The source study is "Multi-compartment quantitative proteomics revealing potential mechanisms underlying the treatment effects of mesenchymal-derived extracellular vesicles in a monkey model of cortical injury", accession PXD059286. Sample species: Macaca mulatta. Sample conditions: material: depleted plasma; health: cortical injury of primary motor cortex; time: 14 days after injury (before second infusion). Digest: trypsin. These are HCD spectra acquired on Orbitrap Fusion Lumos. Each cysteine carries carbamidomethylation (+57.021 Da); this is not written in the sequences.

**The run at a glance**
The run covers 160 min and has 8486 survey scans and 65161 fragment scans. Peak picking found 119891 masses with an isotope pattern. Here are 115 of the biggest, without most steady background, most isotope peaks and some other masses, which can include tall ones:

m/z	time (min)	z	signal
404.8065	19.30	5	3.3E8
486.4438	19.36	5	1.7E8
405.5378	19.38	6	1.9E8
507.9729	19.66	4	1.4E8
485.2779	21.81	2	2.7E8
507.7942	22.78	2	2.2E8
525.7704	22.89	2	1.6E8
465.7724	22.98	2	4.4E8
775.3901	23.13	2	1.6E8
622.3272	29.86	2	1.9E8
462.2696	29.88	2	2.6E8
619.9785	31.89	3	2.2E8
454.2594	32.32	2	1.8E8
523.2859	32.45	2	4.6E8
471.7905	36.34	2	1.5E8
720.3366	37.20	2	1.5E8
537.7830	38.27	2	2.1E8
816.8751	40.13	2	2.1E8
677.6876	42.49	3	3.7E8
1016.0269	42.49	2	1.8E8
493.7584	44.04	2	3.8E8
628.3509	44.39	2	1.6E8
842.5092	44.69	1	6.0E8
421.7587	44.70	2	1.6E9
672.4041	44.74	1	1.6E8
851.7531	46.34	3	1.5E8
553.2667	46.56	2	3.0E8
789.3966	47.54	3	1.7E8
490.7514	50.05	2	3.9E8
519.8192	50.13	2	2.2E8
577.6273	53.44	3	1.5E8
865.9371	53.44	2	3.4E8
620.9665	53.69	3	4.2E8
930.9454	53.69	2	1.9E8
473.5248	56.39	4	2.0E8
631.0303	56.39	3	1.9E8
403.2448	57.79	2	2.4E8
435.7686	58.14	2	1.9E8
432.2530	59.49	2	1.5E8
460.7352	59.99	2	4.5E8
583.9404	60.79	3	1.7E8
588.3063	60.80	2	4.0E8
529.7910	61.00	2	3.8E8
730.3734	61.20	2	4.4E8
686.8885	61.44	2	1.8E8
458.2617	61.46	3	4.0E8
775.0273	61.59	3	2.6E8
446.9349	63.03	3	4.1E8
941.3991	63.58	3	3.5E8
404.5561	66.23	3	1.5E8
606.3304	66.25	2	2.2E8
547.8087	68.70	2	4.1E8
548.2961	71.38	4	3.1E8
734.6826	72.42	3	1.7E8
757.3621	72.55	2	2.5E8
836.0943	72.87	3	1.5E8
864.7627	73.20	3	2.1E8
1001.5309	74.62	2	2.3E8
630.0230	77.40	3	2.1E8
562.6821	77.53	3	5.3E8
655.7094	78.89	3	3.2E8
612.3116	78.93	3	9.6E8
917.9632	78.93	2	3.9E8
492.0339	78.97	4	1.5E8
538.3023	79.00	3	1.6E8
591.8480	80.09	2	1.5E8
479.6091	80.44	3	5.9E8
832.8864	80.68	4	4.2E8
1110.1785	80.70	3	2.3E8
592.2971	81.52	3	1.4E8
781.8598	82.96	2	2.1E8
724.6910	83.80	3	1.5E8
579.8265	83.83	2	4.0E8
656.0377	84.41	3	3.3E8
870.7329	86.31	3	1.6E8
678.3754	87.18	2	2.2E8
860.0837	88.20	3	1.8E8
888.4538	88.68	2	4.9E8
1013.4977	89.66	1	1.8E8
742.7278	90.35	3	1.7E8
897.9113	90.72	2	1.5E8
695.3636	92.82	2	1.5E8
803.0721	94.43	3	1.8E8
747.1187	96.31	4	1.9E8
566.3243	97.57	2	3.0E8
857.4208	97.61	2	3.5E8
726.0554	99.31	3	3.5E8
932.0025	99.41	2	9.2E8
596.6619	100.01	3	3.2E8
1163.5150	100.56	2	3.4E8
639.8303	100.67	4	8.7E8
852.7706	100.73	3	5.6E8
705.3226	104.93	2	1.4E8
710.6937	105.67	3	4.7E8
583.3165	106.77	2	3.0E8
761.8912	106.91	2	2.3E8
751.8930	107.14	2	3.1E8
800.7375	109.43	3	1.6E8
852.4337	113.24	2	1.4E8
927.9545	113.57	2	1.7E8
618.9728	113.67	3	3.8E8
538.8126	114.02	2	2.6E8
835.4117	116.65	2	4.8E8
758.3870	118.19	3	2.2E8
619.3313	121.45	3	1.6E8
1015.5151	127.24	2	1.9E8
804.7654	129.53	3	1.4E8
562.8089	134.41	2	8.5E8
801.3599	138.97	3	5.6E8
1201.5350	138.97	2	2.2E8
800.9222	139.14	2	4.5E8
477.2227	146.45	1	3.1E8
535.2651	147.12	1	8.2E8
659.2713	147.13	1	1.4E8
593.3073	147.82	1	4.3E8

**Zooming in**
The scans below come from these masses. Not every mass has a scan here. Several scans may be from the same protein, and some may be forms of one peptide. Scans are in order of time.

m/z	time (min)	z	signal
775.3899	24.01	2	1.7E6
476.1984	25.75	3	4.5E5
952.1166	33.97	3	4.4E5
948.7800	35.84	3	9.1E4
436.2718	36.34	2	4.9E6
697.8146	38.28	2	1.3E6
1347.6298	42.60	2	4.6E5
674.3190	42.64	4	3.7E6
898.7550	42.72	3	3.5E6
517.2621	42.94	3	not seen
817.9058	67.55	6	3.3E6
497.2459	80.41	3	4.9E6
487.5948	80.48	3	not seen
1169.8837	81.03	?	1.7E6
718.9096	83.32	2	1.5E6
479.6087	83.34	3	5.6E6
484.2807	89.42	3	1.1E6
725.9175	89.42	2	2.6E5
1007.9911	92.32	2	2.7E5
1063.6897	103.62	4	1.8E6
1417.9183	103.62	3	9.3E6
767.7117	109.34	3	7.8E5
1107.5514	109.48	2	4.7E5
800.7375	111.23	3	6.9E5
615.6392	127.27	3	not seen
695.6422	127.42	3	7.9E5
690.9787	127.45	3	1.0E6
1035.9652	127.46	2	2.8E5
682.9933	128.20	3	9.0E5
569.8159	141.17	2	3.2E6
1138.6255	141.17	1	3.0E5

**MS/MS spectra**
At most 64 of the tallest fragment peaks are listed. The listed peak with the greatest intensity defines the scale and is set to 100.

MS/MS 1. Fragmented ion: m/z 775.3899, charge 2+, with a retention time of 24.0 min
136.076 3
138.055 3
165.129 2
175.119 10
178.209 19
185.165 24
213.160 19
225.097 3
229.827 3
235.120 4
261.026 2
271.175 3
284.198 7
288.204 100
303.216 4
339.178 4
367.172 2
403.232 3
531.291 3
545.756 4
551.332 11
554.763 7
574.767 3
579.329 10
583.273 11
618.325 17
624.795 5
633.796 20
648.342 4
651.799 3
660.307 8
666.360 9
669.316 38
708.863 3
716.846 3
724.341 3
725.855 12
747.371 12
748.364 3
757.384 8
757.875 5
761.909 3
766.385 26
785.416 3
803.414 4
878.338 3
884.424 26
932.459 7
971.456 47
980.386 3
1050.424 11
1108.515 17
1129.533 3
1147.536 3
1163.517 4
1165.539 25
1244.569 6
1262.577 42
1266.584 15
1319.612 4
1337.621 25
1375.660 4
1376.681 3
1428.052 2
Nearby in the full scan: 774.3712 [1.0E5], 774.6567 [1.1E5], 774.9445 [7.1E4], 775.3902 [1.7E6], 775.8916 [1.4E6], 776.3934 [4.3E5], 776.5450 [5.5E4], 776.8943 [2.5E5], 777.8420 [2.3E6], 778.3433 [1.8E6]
Fragment matches: 175.119 is y1 +R, 288.204 is y2 +L, 403.232 is y3 +D, 531.291 is y4 +Q, 618.325 is y5 +S, 747.371 is y6 +E, 884.424 is y7 +H, 971.456 is y8 +S, 1108.515 is y9 +H, 554.763 is y9 2+, 1165.539 is y10 +G, 583.273 is y10 2+, 1266.584 is y11 +T, 633.796 is y11 2+, 1337.621 is y12 +A, 669.316 is y12 2+, 725.855 is y13 2+ +I, 213.160 is b2 +VI, 284.198 is b3 +A, 579.329 is b6 +TGH, 666.360 is b7 +S, 803.414 is b8 +H, 932.459 is b9 +E, 1262.577 is b12 +SQD, 1375.660 is b13 +L, 271.175 is y2-NH3, 545.756 is y9-H2O 2+, 574.767 is y10-NH3 2+, 624.795 is y11-H2O 2+, 1319.612 is y12-H2O, 660.307 is y12-H2O 2+, 716.846 is y13-H2O 2+, 648.342 is b7-H2O, 785.416 is b8-H2O, 1129.533 is b11-H2O, 1244.569 is b12-H2O, 185.165 is a2, 551.332 is a6, 766.385 is prec-H2O 2+, 225.097 is HS internal, 367.172 is ATGH internal
Best candidate: VIATGHSHESQDLR
Confidence: confident

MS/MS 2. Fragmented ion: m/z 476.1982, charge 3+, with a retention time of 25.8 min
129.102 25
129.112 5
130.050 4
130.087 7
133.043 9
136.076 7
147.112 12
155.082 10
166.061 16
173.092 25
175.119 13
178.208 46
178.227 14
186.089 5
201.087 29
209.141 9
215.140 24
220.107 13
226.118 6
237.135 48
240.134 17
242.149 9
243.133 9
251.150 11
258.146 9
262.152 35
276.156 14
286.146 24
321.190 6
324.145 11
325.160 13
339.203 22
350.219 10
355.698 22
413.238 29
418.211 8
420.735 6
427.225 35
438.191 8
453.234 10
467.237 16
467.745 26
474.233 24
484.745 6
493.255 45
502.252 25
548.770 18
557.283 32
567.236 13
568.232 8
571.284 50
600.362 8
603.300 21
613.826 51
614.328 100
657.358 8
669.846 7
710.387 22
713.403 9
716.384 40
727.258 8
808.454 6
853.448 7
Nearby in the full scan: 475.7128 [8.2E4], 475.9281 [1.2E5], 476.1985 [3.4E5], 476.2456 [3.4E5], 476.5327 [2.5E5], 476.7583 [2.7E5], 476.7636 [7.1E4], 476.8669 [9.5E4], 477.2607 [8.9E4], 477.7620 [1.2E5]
Fragment matches: 175.119 is y1 +R, 262.152 is y2 +S, 474.233 is y4 +PD, 571.284 is y5 +P, 286.146 is y5 2+, 324.145 is b2 +HW, 438.191 is b3 +N, 567.236 is b4 +E, 727.258 is b5 +C, 133.043 is imm. C(cam)
Best candidate: HWNECEPPDSR
Confidence: confident
Likely also present: VHLTPEEK (2+, m/z 476.76): 147.112 is y1, 237.135 is b2, 276.156 is y2, 350.219 is b3, 502.252 is y4, 603.300 is y5, 716.384 is y6, 853.448 is y7

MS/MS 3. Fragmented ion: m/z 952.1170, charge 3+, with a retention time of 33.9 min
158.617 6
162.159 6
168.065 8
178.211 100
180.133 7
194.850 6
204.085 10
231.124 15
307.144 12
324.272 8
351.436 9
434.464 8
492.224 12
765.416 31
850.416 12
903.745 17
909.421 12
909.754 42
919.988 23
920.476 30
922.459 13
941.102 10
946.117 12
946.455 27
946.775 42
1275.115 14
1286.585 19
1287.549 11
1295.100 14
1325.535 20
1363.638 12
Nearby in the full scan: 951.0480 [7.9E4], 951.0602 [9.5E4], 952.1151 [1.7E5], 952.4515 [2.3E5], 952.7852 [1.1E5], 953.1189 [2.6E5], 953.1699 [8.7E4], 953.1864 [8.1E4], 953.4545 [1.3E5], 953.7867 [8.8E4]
Fragment matches: 307.144 is y2 +CK, 492.224 is y4 +GQ, 765.416 is y13 2+, 919.988 is y16 2+ +PPD, 1295.100 is y21 2+, 1363.638 is y22 2+ +H, 909.421 is y22 3+, 1325.535 is b10, 1286.585 is y21-NH3 2+, 946.117 is prec-H2O 3+, 946.455 is prec-NH3 3+
Best candidate: KHW[+31.9898]NECEPPDSRRPSEIVIGQCK
Confidence: unlikely

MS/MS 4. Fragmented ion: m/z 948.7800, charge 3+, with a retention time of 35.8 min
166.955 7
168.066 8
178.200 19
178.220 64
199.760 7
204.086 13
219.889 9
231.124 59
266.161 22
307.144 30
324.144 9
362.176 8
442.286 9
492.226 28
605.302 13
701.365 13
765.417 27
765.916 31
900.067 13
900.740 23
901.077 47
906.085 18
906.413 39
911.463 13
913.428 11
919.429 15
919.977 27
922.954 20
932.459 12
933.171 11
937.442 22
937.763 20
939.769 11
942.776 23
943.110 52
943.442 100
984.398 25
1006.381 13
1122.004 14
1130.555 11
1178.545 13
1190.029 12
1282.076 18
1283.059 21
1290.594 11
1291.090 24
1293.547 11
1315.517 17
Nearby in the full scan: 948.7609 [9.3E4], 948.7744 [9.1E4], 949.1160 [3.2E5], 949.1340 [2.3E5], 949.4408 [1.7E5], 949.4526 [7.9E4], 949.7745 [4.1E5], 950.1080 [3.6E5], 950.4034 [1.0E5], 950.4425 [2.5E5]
Fragment matches: 307.144 is y2 +CK, 492.226 is y4 +GQ, 605.302 is y5 +I, 765.417 is y13 2+, 919.977 is y16 2+ +PPD, 906.085 is y22 3+, 266.161 is b2 +KH, 1006.381 is b7, 1315.517 is b10 +PPD, 906.413 is b14 2+, 911.463 is y16-NH3 2+, 942.776 is prec-H2O 3+, 943.110 is prec-NH3 3+, 765.916 is y13 2+ isotope, 943.442 is prec-NH3 3+ isotope
Best candidate: KHWNECEPPDSRRPSEIVIGQCK with a sodium ion in place of a proton (+21.982 Da) (unlocalised)
Confidence: possible

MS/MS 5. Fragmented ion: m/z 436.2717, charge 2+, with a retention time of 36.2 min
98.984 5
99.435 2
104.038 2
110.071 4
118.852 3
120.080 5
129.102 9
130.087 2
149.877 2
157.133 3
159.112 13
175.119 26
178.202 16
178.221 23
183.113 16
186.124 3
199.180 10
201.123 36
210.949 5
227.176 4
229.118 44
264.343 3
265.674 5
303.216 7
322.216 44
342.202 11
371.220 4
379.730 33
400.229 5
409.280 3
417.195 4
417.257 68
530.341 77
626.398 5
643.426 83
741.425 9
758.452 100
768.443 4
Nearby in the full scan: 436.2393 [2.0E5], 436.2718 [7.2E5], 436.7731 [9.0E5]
Fragment matches: 175.119 is y1 +R, 303.216 is y2 +K, 417.257 is y3 +N, 530.341 is y4 +I, 265.674 is y4 2+, 643.426 is y5 +L, 322.216 is y5 2+, 758.452 is y6 +D, 379.730 is y6 2+, 229.118 is b2 +LD, 342.202 is b3 +L, 400.229 is y3-NH3, 626.398 is y5-NH3, 741.425 is y6-NH3, 371.220 is y6-NH3 2+, 201.123 is a2, 199.180 is LI-CO internal, 227.176 is LI internal
Best candidate: LDLINKR
Confidence: confident

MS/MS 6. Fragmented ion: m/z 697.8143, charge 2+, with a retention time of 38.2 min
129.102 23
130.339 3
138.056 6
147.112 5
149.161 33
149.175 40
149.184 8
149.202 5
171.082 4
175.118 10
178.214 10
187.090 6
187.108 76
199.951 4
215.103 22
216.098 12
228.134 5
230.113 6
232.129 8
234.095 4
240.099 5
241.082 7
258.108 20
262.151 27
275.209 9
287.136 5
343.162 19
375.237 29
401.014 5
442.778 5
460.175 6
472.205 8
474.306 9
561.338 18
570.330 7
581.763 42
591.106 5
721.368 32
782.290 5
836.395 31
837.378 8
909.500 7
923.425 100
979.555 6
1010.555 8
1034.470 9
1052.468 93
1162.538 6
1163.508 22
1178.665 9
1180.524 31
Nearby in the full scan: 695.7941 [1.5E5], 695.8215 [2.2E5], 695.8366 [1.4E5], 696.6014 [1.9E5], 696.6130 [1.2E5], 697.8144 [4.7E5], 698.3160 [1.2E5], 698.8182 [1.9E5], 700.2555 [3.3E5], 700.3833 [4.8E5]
Fragment matches: 175.118 is y1 +R, 262.151 is y2 +S, 375.237 is y3 +L, 474.306 is y4 +V, 561.338 is y5 +S, 721.368 is y6 +C, 836.395 is y7 +D, 923.425 is y8 +S, 1052.468 is y9 +E, 1180.524 is y10 +Q, 215.103 is b2 +DV, 343.162 is b3 +Q, 472.205 is b4 +E, 1034.470 is y9-H2O, 1163.508 is y10-NH3, 581.763 is y10-H2O 2+, 187.108 is a2, 228.134 is VQ internal, 230.113 is QE-CO internal, 240.099 is QE-H2O internal, 258.108 is QE internal
Best candidate: DVQESDCSVLSR
Confidence: confident

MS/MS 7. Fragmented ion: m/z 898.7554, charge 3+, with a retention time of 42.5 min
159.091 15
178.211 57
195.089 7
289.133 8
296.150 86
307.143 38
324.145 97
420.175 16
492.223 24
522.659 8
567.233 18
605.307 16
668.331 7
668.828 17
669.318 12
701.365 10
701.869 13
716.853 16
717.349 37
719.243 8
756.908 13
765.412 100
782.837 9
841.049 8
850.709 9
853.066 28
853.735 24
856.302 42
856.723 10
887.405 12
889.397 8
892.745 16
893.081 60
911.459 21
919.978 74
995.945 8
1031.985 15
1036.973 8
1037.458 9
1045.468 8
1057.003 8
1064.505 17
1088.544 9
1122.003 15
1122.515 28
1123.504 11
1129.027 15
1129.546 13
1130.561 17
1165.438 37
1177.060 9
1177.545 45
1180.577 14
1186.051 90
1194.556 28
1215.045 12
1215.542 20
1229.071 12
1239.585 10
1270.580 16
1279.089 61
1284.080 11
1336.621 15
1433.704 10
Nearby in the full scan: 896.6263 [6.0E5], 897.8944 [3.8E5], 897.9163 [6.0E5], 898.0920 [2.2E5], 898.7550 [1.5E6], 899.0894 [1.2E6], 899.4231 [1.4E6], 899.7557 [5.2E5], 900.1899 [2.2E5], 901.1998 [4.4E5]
Compared with scan 2, the neutral mass is about 1267.67 Da heavier. The peaks in common include scan 2's b2 and b4. Shifted by that mass, divided by the ion's charge: that scan's y5 2+ to 919.978 (y16 2+ here).
Fragment matches: 307.143 is y2 +CK, 492.223 is y4 +GQ, 605.307 is y5 +I, 765.412 is y13 2+, 919.978 is y16 2+ +PPD, 1064.505 is y18 2+ +CE, 1129.027 is y19 2+ +E, 1186.051 is y20 2+ +N, 1279.089 is y21 2+ +W, 853.066 is y21 3+, 324.145 is b2 +HW, 567.233 is b4 +NE, 856.302 is b6 +CE, 1165.438 is b9 +PPD, 782.837 is b12 2+ +SRR, 995.945 is b16 2+, 1045.468 is b17 2+ +V, 1194.556 is b20 2+ +IGQ, 289.133 is y2-H2O, 756.908 is y13-NH3 2+, 911.459 is y16-NH3 2+, 1177.060 is y20-H2O 2+, 1177.545 is y20-NH3 2+, 1270.580 is y21-NH3 2+, 420.175 is b3-H2O, 1036.973 is b17-NH3 2+, 1122.003 is b19-NH3 2+, 296.150 is a2, 892.745 is prec-H2O 3+, 893.081 is prec-NH3 3+, 159.091 is imm. W, 1122.515 is b19-NH3 2+ isotope
Best candidate: HWNECEPPDSRRPSEIVIGQCK
Confidence: confident

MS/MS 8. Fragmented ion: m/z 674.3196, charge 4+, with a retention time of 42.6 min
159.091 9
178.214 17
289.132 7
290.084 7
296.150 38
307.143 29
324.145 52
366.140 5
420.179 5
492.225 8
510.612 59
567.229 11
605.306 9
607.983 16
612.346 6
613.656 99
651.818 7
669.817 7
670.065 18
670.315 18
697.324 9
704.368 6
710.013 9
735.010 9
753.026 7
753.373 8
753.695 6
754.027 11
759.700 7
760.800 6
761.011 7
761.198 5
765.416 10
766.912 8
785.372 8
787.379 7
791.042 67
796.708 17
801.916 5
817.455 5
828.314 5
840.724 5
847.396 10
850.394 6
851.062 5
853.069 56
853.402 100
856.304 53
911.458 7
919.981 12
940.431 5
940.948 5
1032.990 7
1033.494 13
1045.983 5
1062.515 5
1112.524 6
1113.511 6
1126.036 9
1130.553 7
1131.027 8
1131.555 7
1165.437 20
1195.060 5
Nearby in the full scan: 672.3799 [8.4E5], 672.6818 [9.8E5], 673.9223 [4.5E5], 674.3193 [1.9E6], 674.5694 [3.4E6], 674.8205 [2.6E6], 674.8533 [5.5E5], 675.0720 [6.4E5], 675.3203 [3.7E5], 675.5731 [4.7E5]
Same neutral mass as scan 7, in a different charge state and at about the same time. Recurring here: that scan's b6, b9, y2, y4, y5, y13 2+, y16 2+ and y21 3+.
Fragment matches: 307.143 is y2 +CK, 492.225 is y4 +GQ, 605.306 is y5 +I, 704.368 is y6 +V, 817.455 is y7 +I, 765.416 is y13 2+, 510.612 is y13 3+, 919.981 is y16 2+ +PPD, 613.656 is y16 3+, 710.013 is y18 3+ +CE, 753.026 is y19 3+ +E, 791.042 is y20 3+ +N, 853.069 is y21 3+ +W, 324.145 is b2 +HW, 567.229 is b4 +NE, 856.304 is b6 +CE, 1165.437 is b9 +PPD, 697.324 is b17 3+, 735.010 is b18 3+ +I, 754.027 is b19 3+ +G, 796.708 is b20 3+ +Q, 289.132 is y2-H2O, 911.458 is y16-NH3 2+, 420.179 is b3-H2O, 296.150 is a2, 828.314 is a6, 669.817 is prec-H2O 4+, 670.065 is prec-NH3 4+, 159.091 is imm. W, 670.315 is prec-NH3 4+ isotope, 853.402 is y21 3+ isotope
Best candidate: HWNECEPPDSRRPSEIVIGQCK
Confidence: confident

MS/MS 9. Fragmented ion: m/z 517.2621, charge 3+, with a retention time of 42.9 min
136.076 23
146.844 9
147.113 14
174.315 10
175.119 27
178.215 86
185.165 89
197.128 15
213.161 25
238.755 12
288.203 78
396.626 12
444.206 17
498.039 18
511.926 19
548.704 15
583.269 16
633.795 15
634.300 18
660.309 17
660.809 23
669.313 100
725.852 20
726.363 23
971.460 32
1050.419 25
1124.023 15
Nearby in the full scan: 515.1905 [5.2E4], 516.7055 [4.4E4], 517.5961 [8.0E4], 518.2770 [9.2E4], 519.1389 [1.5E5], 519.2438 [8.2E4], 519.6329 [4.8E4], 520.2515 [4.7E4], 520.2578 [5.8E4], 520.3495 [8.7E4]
Same neutral mass as scan 1, in a different charge state, but 19 min later. Recurring here: that scan's b2, y1, y2, y8, y10 2+, y11 2+, y12 2+ and y13 2+.
Fragment matches: 175.119 is y1 +R, 288.203 is y2 +L, 971.460 is y8, 583.269 is y10 2+ +GH, 633.795 is y11 2+ +T, 669.313 is y12 2+ +A, 725.852 is y13 2+ +I, 213.161 is b2 +VI, 660.309 is y12-H2O 2+, 660.809 is y12-NH3 2+, 185.165 is a2, 444.206 is SQDL internal, 634.300 is y11 2+ isotope
Best candidate: VIATGHSHESQDLR
Confidence: confident

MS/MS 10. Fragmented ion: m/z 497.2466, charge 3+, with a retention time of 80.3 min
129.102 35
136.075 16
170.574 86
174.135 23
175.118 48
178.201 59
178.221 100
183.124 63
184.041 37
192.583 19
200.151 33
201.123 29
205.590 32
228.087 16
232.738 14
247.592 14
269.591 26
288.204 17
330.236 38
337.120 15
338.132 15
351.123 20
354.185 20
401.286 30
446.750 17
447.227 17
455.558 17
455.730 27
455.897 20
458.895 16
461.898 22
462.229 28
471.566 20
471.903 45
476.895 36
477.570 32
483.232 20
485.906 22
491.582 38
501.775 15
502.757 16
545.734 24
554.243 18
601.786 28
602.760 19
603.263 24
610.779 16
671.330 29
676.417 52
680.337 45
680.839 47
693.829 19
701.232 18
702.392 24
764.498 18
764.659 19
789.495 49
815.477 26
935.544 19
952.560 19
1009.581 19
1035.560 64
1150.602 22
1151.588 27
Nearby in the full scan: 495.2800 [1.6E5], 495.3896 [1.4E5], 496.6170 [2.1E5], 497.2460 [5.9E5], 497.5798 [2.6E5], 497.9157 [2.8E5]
Fragment matches: 175.118 is y1 +R, 288.204 is y2 +L, 401.286 is y3 +L, 676.417 is y5 +FQ, 789.495 is y6 +L, 952.560 is y7 +Y, 1009.581 is y8 +G, 269.591 is b4 2+, 701.232 is b5 +Y, 351.123 is b5 2+, 935.544 is y7-NH3, 136.075 is imm. Y
Best candidate: RRDGYLFQLLR, carrying an iron(III) ion in place of three protons (+52.911 Da) at an undetermined site
Confidence: probable

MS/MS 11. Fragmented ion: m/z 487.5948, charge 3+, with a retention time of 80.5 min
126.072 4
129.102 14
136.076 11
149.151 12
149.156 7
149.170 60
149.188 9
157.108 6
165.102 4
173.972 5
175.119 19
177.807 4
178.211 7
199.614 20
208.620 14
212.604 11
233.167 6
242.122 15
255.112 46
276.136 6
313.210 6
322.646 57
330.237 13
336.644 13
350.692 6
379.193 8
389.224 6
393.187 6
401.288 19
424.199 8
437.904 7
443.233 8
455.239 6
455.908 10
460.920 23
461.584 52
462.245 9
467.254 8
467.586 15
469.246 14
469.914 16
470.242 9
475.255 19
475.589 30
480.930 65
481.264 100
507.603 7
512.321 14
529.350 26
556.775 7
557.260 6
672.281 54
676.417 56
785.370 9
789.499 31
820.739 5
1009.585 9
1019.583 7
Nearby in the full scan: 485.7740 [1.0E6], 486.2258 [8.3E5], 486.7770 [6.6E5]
Relative to scan 10, the neutral mass is about 28.96 Da lighter. Recurring here: scan 10's y1, y3, y5, y6 and y8. Moved by the same mass, divided by the ion's charge: that scan's b4 2+ to 255.112, b5 to 672.281, b5 2+ to 336.644.
Fragment matches: 175.119 is y1 +R, 401.288 is y3 +LL, 529.350 is y4 +Q, 676.417 is y5 +F, 789.499 is y6 +L, 1009.585 is y8 +GY, 313.210 is b2 +RR, 157.108 is b2 2+, 255.112 is b4 2+ +D[+23.9581]G, 672.281 is b5 +Y, 336.644 is b5 2+, 785.370 is b6 +L, 393.187 is b6 2+, 512.321 is y4-NH3, 424.199 is a3, 136.076 is imm. Y
Best candidate: RRDGYLFQLLR and an aluminium ion in place of three protons (+23.958 Da), position not fixed by the fragments
Confidence: probable

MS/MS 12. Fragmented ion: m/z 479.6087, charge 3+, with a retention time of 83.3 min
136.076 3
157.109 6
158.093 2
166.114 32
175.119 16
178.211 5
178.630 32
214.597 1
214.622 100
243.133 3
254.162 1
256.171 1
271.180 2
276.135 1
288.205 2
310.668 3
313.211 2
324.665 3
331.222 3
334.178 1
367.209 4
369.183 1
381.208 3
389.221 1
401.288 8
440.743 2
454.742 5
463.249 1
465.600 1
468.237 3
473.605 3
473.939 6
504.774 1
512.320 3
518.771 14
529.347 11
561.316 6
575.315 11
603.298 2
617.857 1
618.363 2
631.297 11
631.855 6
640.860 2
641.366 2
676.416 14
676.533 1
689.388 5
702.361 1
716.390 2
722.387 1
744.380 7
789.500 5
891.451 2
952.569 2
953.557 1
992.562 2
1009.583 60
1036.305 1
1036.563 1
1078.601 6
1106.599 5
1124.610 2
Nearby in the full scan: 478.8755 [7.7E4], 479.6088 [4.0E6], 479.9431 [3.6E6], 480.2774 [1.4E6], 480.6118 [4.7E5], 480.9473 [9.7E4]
Compared with scan 11, this peptide measures about 23.96 Da lighter. Shared peaks include scan 11's b2, b2 2+, y1, y3, y4, y5, y6 and y8. Shifted by that mass, divided by the ion's charge: scan 11's b4 2+ to 243.133, b5 2+ to 324.665, b6 2+ to 381.208.
Fragment matches: 175.119 is y1 +R, 288.205 is y2 +L, 401.288 is y3 +L, 529.347 is y4 +Q, 676.416 is y5 +F, 789.500 is y6 +L, 952.569 is y7 +Y, 1009.583 is y8 +G, 1124.610 is y9 +D, 640.860 is y10 2+ +R, 313.211 is b2 +RR, 157.109 is b2 2+, 214.622 is b3 2+ +D, 243.133 is b4 2+ +G, 324.665 is b5 2+ +Y, 381.208 is b6 2+ +L, 454.742 is b7 2+ +F, 518.771 is b8 2+ +Q, 575.315 is b9 2+ +L, 631.855 is b10 2+ +L, 158.093 is y1-NH3, 271.180 is y2-NH3, 512.320 is y4-NH3, 992.562 is y8-NH3, 1106.599 is y9-H2O, 468.237 is b4-NH3, 631.297 is b5-NH3, 744.380 is b6-NH3, 891.451 is b7-NH3, 473.605 is prec-H2O 3+, 473.939 is prec-NH3 3+, 276.135 is FQ internal, 334.178 is GYL internal, 389.221 is LFQ internal, 136.076 is imm. Y, 641.366 is y10 2+ isotope
Best candidate: RRDGYLFQLLR
Confidence: confident

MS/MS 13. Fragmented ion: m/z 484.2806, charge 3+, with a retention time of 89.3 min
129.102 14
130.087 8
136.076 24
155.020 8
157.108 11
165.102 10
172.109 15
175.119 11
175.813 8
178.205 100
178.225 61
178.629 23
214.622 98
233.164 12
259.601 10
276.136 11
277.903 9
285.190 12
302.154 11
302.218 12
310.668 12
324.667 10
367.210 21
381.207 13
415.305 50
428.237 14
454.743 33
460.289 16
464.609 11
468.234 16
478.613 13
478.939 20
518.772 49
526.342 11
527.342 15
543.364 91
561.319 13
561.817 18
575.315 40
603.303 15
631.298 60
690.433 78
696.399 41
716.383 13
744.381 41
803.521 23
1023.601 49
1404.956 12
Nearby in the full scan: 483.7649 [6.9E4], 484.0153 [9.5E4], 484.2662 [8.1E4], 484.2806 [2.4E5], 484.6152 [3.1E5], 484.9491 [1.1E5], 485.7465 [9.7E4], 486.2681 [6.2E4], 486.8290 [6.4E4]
Against scan 12, the neutral mass is about 14.02 Da heavier. Recurring here: scan 12's b2 2+, b3 2+, b5 2+, b6 2+, b7 2+, b8 2+ and b9 2+. Moved by the same mass: scan 12's y2 to 302.218, y3 to 415.305, y4 to 543.364, y5 to 690.433, y6 to 803.521.
Fragment matches: 302.218 is y2 +LR[+14.0157], 415.305 is y3 +L, 543.364 is y4 +Q, 690.433 is y5 +F, 803.521 is y6 +L, 1023.601 is y8 +GY, 157.108 is b2 2+ +RR, 428.237 is b3 +D, 214.622 is b3 2+, 324.667 is b5 2+ +GY, 381.207 is b6 2+ +L, 454.743 is b7 2+ +F, 518.772 is b8 2+ +Q, 575.315 is b9 2+ +L, 172.109 is y1-NH3, 285.190 is y2-NH3, 526.342 is y4-NH3, 468.234 is b4-NH3, 631.298 is b5-NH3, 744.381 is b6-NH3, 478.613 is prec-NH3 3+, 276.136 is FQ internal, 136.076 is imm. Y
Best candidate: RRDGYLFQLLR[+14.0157]
Confidence: probable

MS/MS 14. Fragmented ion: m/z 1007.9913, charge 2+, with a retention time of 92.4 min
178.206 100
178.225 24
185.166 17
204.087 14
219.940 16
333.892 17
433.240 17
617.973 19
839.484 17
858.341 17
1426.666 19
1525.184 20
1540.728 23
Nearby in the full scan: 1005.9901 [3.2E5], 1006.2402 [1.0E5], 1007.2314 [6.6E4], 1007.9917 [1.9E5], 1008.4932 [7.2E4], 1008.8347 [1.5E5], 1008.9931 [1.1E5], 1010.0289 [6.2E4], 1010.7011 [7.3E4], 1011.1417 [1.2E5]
Fragment matches: 433.240 is y4, 1426.666 is y14, 1540.728 is y15 +N, 185.166 is a2
Best candidate: VIDFNCTTSSVSSALANTK
Confidence: possible

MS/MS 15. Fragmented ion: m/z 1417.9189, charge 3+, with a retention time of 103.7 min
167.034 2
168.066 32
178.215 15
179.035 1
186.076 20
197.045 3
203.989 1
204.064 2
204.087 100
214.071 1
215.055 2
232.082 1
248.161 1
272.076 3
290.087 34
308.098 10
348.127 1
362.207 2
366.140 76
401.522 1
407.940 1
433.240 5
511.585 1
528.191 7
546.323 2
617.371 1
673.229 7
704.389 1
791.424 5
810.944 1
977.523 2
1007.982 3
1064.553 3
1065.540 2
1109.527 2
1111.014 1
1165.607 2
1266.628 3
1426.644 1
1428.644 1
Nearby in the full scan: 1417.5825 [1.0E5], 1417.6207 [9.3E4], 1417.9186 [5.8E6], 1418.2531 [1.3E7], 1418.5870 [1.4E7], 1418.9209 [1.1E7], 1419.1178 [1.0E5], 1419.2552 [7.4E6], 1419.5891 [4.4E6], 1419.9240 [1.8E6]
Fragment matches: 248.161 is y2 +TK, 362.207 is y3 +N, 433.240 is y4 +A, 546.323 is y5 +L, 617.371 is y6 +A, 704.389 is y7 +S, 791.424 is y8 +S, 977.523 is y10 +SV, 1064.553 is y11 +S, 1165.607 is y12 +T, 1266.628 is y13 +T, 168.066 is oxonium HexNAc-2H2O, 186.076 is oxonium HexNAc-H2O, 204.087 is oxonium HexNAc, 290.087 is oxonium NeuGc-H2O, 308.098 is oxonium NeuGc, 366.140 is oxonium HexHexNAc, 528.191 is oxonium Hex2HexNAc, 1007.982 is Y0 2+, 1109.527 is Y1 2+
Best candidate: VIDFN[+2236.7623]CTTSSVSSALANTK
Confidence: probable

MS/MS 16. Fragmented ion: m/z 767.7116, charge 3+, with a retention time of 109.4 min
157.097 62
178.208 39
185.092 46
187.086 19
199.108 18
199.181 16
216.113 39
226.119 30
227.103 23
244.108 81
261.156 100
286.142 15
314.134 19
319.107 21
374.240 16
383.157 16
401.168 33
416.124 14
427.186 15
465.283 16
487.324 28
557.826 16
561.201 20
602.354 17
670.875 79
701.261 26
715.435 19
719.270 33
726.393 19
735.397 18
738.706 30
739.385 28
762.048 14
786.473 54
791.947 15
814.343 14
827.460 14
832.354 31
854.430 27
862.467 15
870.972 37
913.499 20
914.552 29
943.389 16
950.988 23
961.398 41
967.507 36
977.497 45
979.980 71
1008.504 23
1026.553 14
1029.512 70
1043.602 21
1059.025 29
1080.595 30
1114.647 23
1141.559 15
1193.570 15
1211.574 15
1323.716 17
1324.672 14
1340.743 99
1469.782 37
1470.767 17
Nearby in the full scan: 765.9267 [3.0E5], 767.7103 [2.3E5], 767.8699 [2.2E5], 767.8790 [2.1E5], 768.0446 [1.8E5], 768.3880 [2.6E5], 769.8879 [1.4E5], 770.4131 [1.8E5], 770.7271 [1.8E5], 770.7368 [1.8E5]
Fragment matches: 261.156 is y2 +NK, 374.240 is y3 +I, 487.324 is y4 +L, 602.354 is y5 +D, 715.435 is y6 +L, 786.473 is y7 +A, 1043.602 is y9 +EK, 1114.647 is y10 +A, 557.826 is y10 2+, 1340.743 is y12 +PE, 670.875 is y12 2+, 1469.782 is y13 +E, 735.397 is y13 2+, 791.947 is y14 2+ +I, 827.460 is y15 2+ +A, 870.972 is y16 2+ +S, 950.988 is y17 2+ +C, 1008.504 is y18 2+ +D, 1059.025 is y19 2+ +T, 738.706 is y20 3+ +P, 185.092 is b2 +SP, 286.142 is b3 +T, 401.168 is b4 +D, 561.201 is b5 +C, 719.270 is b7 +SA, 832.354 is b8 +I, 961.398 is b9 +E, 1323.716 is y12-NH3, 726.393 is y13-H2O 2+, 862.467 is y16-NH3 2+, 383.157 is b4-H2O, 701.261 is b7-H2O, 814.343 is b8-H2O, 943.389 is b9-H2O, 157.097 is a2, 762.048 is prec-NH3 3+, 199.108 is PT internal, 227.103 is EP internal, 314.134 is PTD internal, 319.107 is CSA internal, 427.186 is EPEA internal
Best candidate: SPTDCSAIEPEAEKALDLINK
Confidence: confident

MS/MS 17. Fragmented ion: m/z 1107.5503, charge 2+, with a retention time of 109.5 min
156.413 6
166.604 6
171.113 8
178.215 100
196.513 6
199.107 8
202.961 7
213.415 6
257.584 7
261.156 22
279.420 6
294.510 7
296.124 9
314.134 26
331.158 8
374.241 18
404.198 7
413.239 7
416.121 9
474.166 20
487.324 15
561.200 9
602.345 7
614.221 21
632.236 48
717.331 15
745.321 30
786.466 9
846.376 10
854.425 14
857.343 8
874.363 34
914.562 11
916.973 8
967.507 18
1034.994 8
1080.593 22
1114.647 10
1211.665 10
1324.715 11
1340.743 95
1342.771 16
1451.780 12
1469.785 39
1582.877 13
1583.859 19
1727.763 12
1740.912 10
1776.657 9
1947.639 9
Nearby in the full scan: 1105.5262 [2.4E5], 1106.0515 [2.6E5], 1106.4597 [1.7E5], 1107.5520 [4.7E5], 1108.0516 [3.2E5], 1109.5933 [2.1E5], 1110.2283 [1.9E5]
Against scan 16, the neutral mass is about 87.03 Da lighter. Recurring here: that scan's y2, y3, y4, y5, y7, y10, y12 and y13. Moved by the same mass: scan 16's b4 to 314.134 (b3 here), b5 to 474.166 (b4 here), b7 to 632.236 (b6 here), b8 to 745.321 (b7 here), b9 to 874.363 (b8 here).
Fragment matches: 261.156 is y2 +NK, 374.241 is y3 +I, 487.324 is y4 +L, 602.345 is y5 +D, 786.466 is y7 +AL, 914.562 is y8 +K, 1114.647 is y10 +AE, 1340.743 is y12 +PE, 1469.785 is y13 +E, 1582.877 is y14 +I, 199.107 is b2 +PT, 314.134 is b3 +D, 474.166 is b4 +C, 561.200 is b5 +S, 632.236 is b6 +A, 745.321 is b7 +I, 874.363 is b8 +E, 1727.763 is b16, 1451.780 is y13-H2O, 296.124 is b3-H2O, 614.221 is b6-H2O, 171.113 is a2, 413.239 is ALDL internal
Best candidate: PTDCSAIEPEAEKALDLINK
Confidence: confident

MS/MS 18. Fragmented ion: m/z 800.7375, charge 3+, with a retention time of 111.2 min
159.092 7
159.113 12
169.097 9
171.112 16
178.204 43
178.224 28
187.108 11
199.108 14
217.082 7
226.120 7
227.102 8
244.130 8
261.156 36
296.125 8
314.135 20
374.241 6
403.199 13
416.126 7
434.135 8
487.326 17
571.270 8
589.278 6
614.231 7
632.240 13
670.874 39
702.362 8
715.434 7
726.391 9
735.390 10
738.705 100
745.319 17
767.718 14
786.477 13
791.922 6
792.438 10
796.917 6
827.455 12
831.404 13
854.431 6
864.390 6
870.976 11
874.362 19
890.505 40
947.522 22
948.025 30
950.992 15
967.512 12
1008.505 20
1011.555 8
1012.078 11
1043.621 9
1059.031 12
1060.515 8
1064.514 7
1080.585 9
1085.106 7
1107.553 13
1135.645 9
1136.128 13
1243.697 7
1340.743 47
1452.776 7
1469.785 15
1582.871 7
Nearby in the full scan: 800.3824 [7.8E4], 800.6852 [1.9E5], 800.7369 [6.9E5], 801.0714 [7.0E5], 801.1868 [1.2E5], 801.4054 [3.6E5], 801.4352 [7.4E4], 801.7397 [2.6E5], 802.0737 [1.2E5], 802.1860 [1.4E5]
Compared with scan 16, the neutral mass is about 99.08 Da heavier. Shared peaks include that scan's y13, y13 2+, y15 2+, y16 2+, y17 2+, y18 2+, y19 2+ and y20 3+.
Fragment matches: 261.156 is y2 +NK, 374.241 is y3 +I, 487.326 is y4 +L, 715.434 is y6 +LD, 786.477 is y7 +A, 1043.621 is y9 +EK, 1243.697 is y11 +EA, 1340.743 is y12 +P, 670.874 is y12 2+, 1469.785 is y13 +E, 735.390 is y13 2+, 1582.871 is y14 +I, 827.455 is y15 2+ +A, 870.976 is y16 2+ +S, 950.992 is y17 2+ +C, 1008.505 is y18 2+ +D, 1059.031 is y19 2+ +T, 1107.553 is y20 2+ +P, 738.705 is y20 3+, 767.718 is y21 3+ +S, 187.108 is b2 +VS, 244.130 is y2-NH3, 1452.776 is y13-NH3, 726.391 is y13-H2O 2+, 169.097 is b2-H2O, 159.113 is a2, 296.125 is PTD-H2O internal, 314.135 is PTD internal, 434.135 is DCSA internal, 632.240 is PTDCSA internal
Best candidate: VSPTDCSAIEPEAEKALDLINK
Confidence: confident

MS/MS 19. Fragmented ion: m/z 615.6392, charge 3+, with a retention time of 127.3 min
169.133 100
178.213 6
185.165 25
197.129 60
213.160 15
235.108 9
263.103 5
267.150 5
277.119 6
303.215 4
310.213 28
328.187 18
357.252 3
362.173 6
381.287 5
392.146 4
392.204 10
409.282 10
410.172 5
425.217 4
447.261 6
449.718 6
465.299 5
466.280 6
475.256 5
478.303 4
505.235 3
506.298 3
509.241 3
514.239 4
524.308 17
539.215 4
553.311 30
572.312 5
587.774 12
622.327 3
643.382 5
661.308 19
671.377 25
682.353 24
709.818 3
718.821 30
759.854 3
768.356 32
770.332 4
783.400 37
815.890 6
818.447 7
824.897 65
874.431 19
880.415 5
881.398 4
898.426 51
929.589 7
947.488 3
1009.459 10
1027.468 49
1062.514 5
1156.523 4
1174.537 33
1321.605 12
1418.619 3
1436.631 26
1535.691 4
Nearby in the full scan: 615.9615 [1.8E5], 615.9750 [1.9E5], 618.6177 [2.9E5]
Fragment matches: 303.215 is y2 +RK, 466.280 is y3 +Y, 553.311 is y4 +S, 682.353 is y5 +E, 783.400 is y6 +T, 392.204 is y6 2+, 898.426 is y7 +D, 449.718 is y7 2+, 1027.468 is y8 +E, 514.239 is y8 2+, 1174.537 is y9 +F, 587.774 is y9 2+, 1321.605 is y10 +F, 661.308 is y10 2+, 1436.631 is y11 +D, 718.821 is y11 2+, 1535.691 is y12 +V, 768.356 is y12 2+, 824.897 is y13 2+ +L, 874.431 is y14 2+ +V, 197.129 is b2 +PV, 310.213 is b3 +L, 409.282 is b4 +V, 524.308 is b5 +D, 671.377 is b6 +F, 818.447 is b7 +F, 947.488 is b8 +E, 1062.514 is b9 +D, 880.415 is y7-H2O, 881.398 is y7-NH3, 1009.459 is y8-H2O, 505.235 is y8-H2O 2+, 1156.523 is y9-H2O, 1418.619 is y11-H2O, 709.818 is y11-H2O 2+, 815.890 is y13-H2O 2+, 506.298 is b5-H2O, 169.133 is a2, 381.287 is a4, 643.382 is a6, 185.165 is VL-CO internal, 213.160 is VL internal, 235.108 is DF-CO internal, 263.103 is DF internal, 277.119 is FE internal, 328.187 is LVD internal, 362.173 is VDF internal, 392.146 is FED internal, 410.172 is DFF internal, 475.256 is LVDF internal, 509.241 is VDFF internal, 539.215 is DFFE internal
Best candidate: PVLVDFFEDTESYRK
Confidence: confident

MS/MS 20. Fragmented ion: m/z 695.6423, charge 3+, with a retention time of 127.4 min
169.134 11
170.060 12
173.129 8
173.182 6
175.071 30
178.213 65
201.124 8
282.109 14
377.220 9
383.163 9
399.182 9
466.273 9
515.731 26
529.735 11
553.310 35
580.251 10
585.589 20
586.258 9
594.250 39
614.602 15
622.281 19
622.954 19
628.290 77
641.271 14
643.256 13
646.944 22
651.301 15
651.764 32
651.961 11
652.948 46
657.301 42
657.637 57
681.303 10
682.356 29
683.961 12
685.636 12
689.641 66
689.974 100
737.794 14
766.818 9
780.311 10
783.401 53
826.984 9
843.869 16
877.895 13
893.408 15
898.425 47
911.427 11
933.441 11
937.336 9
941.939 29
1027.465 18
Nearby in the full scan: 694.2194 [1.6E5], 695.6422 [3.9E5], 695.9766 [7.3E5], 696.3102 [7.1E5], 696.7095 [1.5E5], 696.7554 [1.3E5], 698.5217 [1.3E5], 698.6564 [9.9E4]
Against scan 19, this peptide measures about 240.01 Da heavier. Shared peaks include that scan's y3, y4, y5, y6, y7 and y8.
Fragment matches: 466.273 is y3 +YRK, 553.310 is y4 +S, 682.356 is y5 +E, 783.401 is y6 +T, 898.425 is y7 +D, 1027.465 is y8 +E, 737.794 is y11 2+ +D[+37.9469]FF, 843.869 is y13 2+ +LV, 893.408 is y14 2+ +V, 941.939 is y15 2+ +P, 628.290 is y15 3+, 657.301 is y16 3+ +S, 399.182 is b4, 282.109 is b3-H2O, 175.071 is a2, 689.641 is prec-H2O 3+, 689.974 is prec-NH3 3+, 657.637 is y16 3+ isotope
Best candidate: DSPVLVDFFEDTESYRK, carrying a calcium ion in place of two protons (+37.947 Da) at an undetermined site
Confidence: probable

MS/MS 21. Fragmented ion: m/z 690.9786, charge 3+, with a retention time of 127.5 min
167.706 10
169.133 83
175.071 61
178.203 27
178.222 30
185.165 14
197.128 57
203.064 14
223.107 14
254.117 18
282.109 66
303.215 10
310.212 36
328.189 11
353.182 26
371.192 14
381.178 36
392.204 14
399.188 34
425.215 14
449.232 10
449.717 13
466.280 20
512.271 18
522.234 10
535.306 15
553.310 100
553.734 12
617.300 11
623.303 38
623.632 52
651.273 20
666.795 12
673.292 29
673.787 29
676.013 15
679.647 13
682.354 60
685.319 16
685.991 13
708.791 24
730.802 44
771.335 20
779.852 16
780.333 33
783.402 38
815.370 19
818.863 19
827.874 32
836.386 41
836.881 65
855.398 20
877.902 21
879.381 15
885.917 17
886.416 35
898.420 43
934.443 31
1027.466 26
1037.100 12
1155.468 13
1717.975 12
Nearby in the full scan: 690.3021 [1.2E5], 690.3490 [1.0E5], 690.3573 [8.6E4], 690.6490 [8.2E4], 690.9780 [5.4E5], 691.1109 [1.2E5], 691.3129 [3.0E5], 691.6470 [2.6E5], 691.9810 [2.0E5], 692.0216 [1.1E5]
Relative to scan 20, this peptide measures about 13.99 Da lighter. Recurring here: scan 20's b4, y3, y4, y5, y6 and y7. Moved by the same mass, divided by the ion's charge: that scan's y11 2+ to 730.802, y13 2+ to 836.881, y14 2+ to 886.416, y15 3+ to 623.632.
Fragment matches: 303.215 is y2 +RK, 466.280 is y3 +Y, 553.310 is y4 +S, 682.354 is y5 +E, 783.402 is y6 +T, 392.204 is y6 2+, 898.420 is y7 +D, 449.717 is y7 2+, 673.292 is y10 2+ +FFE[+23.9581], 730.802 is y11 2+ +D, 780.333 is y12 2+ +V, 836.881 is y13 2+ +L, 886.416 is y14 2+ +V, 623.632 is y15 3+ +P, 203.064 is b2 +DS, 399.188 is b4 +PV, 512.271 is b5 +L, 535.306 is y4-H2O, 771.335 is y12-H2O 2+, 827.874 is y13-H2O 2+, 877.902 is y14-NH3 2+, 282.109 is b3-H2O, 381.178 is b4-H2O, 175.071 is a2, 371.192 is a4, 169.133 is PV-CO internal, 197.128 is PV internal, 310.212 is PVL internal, 328.189 is LVD internal
Best candidate: DSPVLVDFFEDTESYRK plus an aluminium ion in place of three protons (+23.958 Da), site not determined
Confidence: probable

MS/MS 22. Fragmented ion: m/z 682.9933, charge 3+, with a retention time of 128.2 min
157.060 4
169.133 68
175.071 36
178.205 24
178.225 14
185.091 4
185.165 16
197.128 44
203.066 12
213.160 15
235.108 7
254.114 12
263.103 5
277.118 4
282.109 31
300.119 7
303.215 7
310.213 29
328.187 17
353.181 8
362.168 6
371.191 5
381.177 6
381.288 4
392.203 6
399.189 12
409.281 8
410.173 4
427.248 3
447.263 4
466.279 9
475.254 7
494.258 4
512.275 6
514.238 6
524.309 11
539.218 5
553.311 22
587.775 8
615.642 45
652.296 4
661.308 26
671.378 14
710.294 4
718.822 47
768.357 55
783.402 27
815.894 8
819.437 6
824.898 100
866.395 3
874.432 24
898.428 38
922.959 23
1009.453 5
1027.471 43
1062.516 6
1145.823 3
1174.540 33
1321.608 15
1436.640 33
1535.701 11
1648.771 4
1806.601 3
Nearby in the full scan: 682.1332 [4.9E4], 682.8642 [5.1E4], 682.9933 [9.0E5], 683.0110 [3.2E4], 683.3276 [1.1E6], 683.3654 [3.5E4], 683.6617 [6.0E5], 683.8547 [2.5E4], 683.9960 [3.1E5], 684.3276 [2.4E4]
Compared with scan 21, the neutral mass is about 23.96 Da lighter. Shared peaks include that scan's b4, b5, y2, y3, y4, y6, y6 2+ and y7. Moved by the same mass, divided by the ion's charge: scan 21's y10 2+ to 661.308, y11 2+ to 718.822, y12 2+ to 768.357, y13 2+ to 824.898, y14 2+ to 874.432.
Fragment matches: 303.215 is y2 +RK, 466.279 is y3 +Y, 553.311 is y4 +S, 783.402 is y6 +TE, 392.203 is y6 2+, 898.428 is y7 +D, 1027.471 is y8 +E, 514.238 is y8 2+, 1174.540 is y9 +F, 587.775 is y9 2+, 1321.608 is y10 +F, 661.308 is y10 2+, 1436.640 is y11 +D, 718.822 is y11 2+, 1535.701 is y12 +V, 768.357 is y12 2+, 824.898 is y13 2+ +L, 874.432 is y14 2+ +V, 922.959 is y15 2+ +P, 615.642 is y15 3+, 203.066 is b2 +DS, 300.119 is b3 +P, 399.189 is b4 +V, 512.275 is b5 +L, 1009.453 is y8-H2O, 815.894 is y13-H2O 2+, 282.109 is b3-H2O, 381.177 is b4-H2O, 494.258 is b5-H2O, 175.071 is a2, 371.191 is a4, 169.133 is PV-CO internal, 185.091 is SP internal, 185.165 is VL-CO internal, 197.128 is PV internal, 213.160 is VL internal, 235.108 is DF-CO internal, 263.103 is DF internal, 277.118 is FE internal, 310.213 is PVL internal, 328.187 is LVD internal, 409.281 is PVLV internal, 410.173 is DFF internal, 475.254 is LVDF internal, 524.309 is PVLVD internal, 539.218 is DFFE internal, 671.378 is PVLVDF internal
Best candidate: DSPVLVDFFEDTESYRK
Confidence: confident

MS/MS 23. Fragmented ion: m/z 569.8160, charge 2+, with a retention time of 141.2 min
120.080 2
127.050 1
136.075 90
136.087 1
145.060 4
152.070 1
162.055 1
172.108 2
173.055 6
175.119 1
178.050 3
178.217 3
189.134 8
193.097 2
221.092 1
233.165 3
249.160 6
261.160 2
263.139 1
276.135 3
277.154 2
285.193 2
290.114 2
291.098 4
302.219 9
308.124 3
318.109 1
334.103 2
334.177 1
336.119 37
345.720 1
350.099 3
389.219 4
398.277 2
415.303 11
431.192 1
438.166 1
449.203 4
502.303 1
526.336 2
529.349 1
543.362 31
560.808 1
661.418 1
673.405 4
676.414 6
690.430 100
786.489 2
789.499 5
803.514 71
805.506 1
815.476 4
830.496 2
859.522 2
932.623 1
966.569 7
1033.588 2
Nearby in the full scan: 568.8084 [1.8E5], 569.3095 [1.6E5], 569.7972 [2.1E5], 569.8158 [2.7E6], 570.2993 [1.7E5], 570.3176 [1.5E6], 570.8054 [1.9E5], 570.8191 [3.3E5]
Relative to scan 13, the neutral mass is about 312.20 Da lighter. Shared peaks include scan 13's y2, y3, y4, y5 and y6.
Fragment matches: 189.134 is y1 +R[+14.0157], 302.219 is y2 +L, 415.303 is y3 +L, 543.362 is y4 +Q, 690.430 is y5 +F, 345.720 is y5 2+, 803.514 is y6 +L, 966.569 is y7 +Y, 173.055 is b2 +DG, 336.119 is b3 +Y, 449.203 is b4 +L, 172.108 is y1-NH3, 285.193 is y2-NH3, 398.277 is y3-NH3, 526.336 is y4-NH3, 673.405 is y5-NH3, 786.489 is y6-NH3, 318.109 is b3-H2O, 431.192 is b4-H2O, 145.060 is a2, 308.124 is a3, 560.808 is prec-H2O 2+, 193.097 is GY-CO internal, 221.092 is GY internal, 233.165 is LF-CO internal, 249.160 is YL-CO internal, 261.160 is LF internal, 276.135 is FQ internal, 277.154 is YL internal, 334.177 is GYL internal, 389.219 is LFQ internal, 502.303 is LFQL internal, 120.080 is imm. F, 136.075 is imm. Y
Best candidate: DGYLFQLLR[+14.0157]
Confidence: probable

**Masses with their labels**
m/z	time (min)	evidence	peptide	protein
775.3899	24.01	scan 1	VIATGHSHESQDLR	Histidine-rich glycoprotein (G7MJ28)
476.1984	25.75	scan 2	HWNECEPPDSR	Histidine-rich glycoprotein (G7MJ28)
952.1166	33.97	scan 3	KHW[+31.9898]NECEPPDSRRPSEIVIGQCK (only a guess)	Histidine-rich glycoprotein (G7MJ28), if the peptide is right
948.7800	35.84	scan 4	KHWNECEPPDSRRPSEIVIGQCK, carrying a sodium ion in place of a proton (+21.982 Da) at an undetermined site (only a guess)	Histidine-rich glycoprotein (G7MJ28), if the peptide is right
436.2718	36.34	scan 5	LDLINKR	Histidine-rich glycoprotein (G7MJ28)
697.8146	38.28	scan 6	DVQESDCSVLSR	Histidine-rich glycoprotein (G7MJ28)
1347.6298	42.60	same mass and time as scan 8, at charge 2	HWNECEPPDSRRPSEIVIGQCK	Histidine-rich glycoprotein (G7MJ28)
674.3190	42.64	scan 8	HWNECEPPDSRRPSEIVIGQCK	Histidine-rich glycoprotein (G7MJ28)
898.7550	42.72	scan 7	HWNECEPPDSRRPSEIVIGQCK	Histidine-rich glycoprotein (G7MJ28)
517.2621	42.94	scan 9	VIATGHSHESQDLR	Histidine-rich glycoprotein (G7MJ28)
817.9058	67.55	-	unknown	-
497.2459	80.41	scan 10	RRDGYLFQLLR plus an iron(III) ion in place of three protons (+52.911 Da), site not determined	Histidine-rich glycoprotein (G7MJ28)
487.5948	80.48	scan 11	RRDGYLFQLLR with an aluminium ion in place of three protons (+23.958 Da) (unlocalised)	Histidine-rich glycoprotein (G7MJ28)
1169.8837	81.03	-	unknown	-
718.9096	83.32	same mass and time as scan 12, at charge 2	RRDGYLFQLLR	Histidine-rich glycoprotein (G7MJ28)
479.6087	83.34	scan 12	RRDGYLFQLLR	Histidine-rich glycoprotein (G7MJ28)
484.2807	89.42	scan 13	RRDGYLFQLLR[+14.0157]	Histidine-rich glycoprotein (G7MJ28)
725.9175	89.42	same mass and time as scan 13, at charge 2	RRDGYLFQLLR[+14.0157]	Histidine-rich glycoprotein (G7MJ28)
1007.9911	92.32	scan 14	VIDFNCTTSSVSSALANTK (uncertain)	a variant or close relative of Histidine-rich glycoprotein (G7MJ28), if the peptide is right
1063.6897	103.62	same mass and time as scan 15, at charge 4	VIDFN[+2236.7623]CTTSSVSSALANTK	a variant or close relative of Histidine-rich glycoprotein (G7MJ28)
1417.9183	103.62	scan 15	VIDFN[+2236.7623]CTTSSVSSALANTK	a variant or close relative of Histidine-rich glycoprotein (G7MJ28)
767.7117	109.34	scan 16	SPTDCSAIEPEAEKALDLINK	Histidine-rich glycoprotein (G7MJ28)
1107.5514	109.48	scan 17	PTDCSAIEPEAEKALDLINK	Histidine-rich glycoprotein (G7MJ28)
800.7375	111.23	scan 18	VSPTDCSAIEPEAEKALDLINK	Histidine-rich glycoprotein (G7MJ28)
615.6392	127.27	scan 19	PVLVDFFEDTESYRK	Histidine-rich glycoprotein (G7MJ28)
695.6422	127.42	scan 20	DSPVLVDFFEDTESYRK, carrying a calcium ion in place of two protons (+37.947 Da) at an undetermined site	Histidine-rich glycoprotein (G7MJ28)
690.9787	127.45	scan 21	DSPVLVDFFEDTESYRK plus an aluminium ion in place of three protons (+23.958 Da), site not determined	Histidine-rich glycoprotein (G7MJ28)
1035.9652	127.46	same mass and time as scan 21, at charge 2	DSPVLVDFFEDTESYRK, carrying an aluminium ion in place of three protons (+23.958 Da) at an undetermined site	Histidine-rich glycoprotein (G7MJ28)
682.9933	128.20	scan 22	DSPVLVDFFEDTESYRK	Histidine-rich glycoprotein (G7MJ28)
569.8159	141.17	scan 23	DGYLFQLLR[+14.0157]	Histidine-rich glycoprotein (G7MJ28)
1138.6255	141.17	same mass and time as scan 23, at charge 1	DGYLFQLLR[+14.0157]	Histidine-rich glycoprotein (G7MJ28)

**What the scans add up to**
- Scans 1, 2, 5, 6, 7, 8, 9, 10, 11, 12, 13, 15, 16, 17, 18, 19, 20, 21, 22 and 23: 13 peptides of Histidine-rich glycoprotein (EGK_11809, G7MJ28) or of its close relatives. Scans 3, 4 and 14 may belong here too.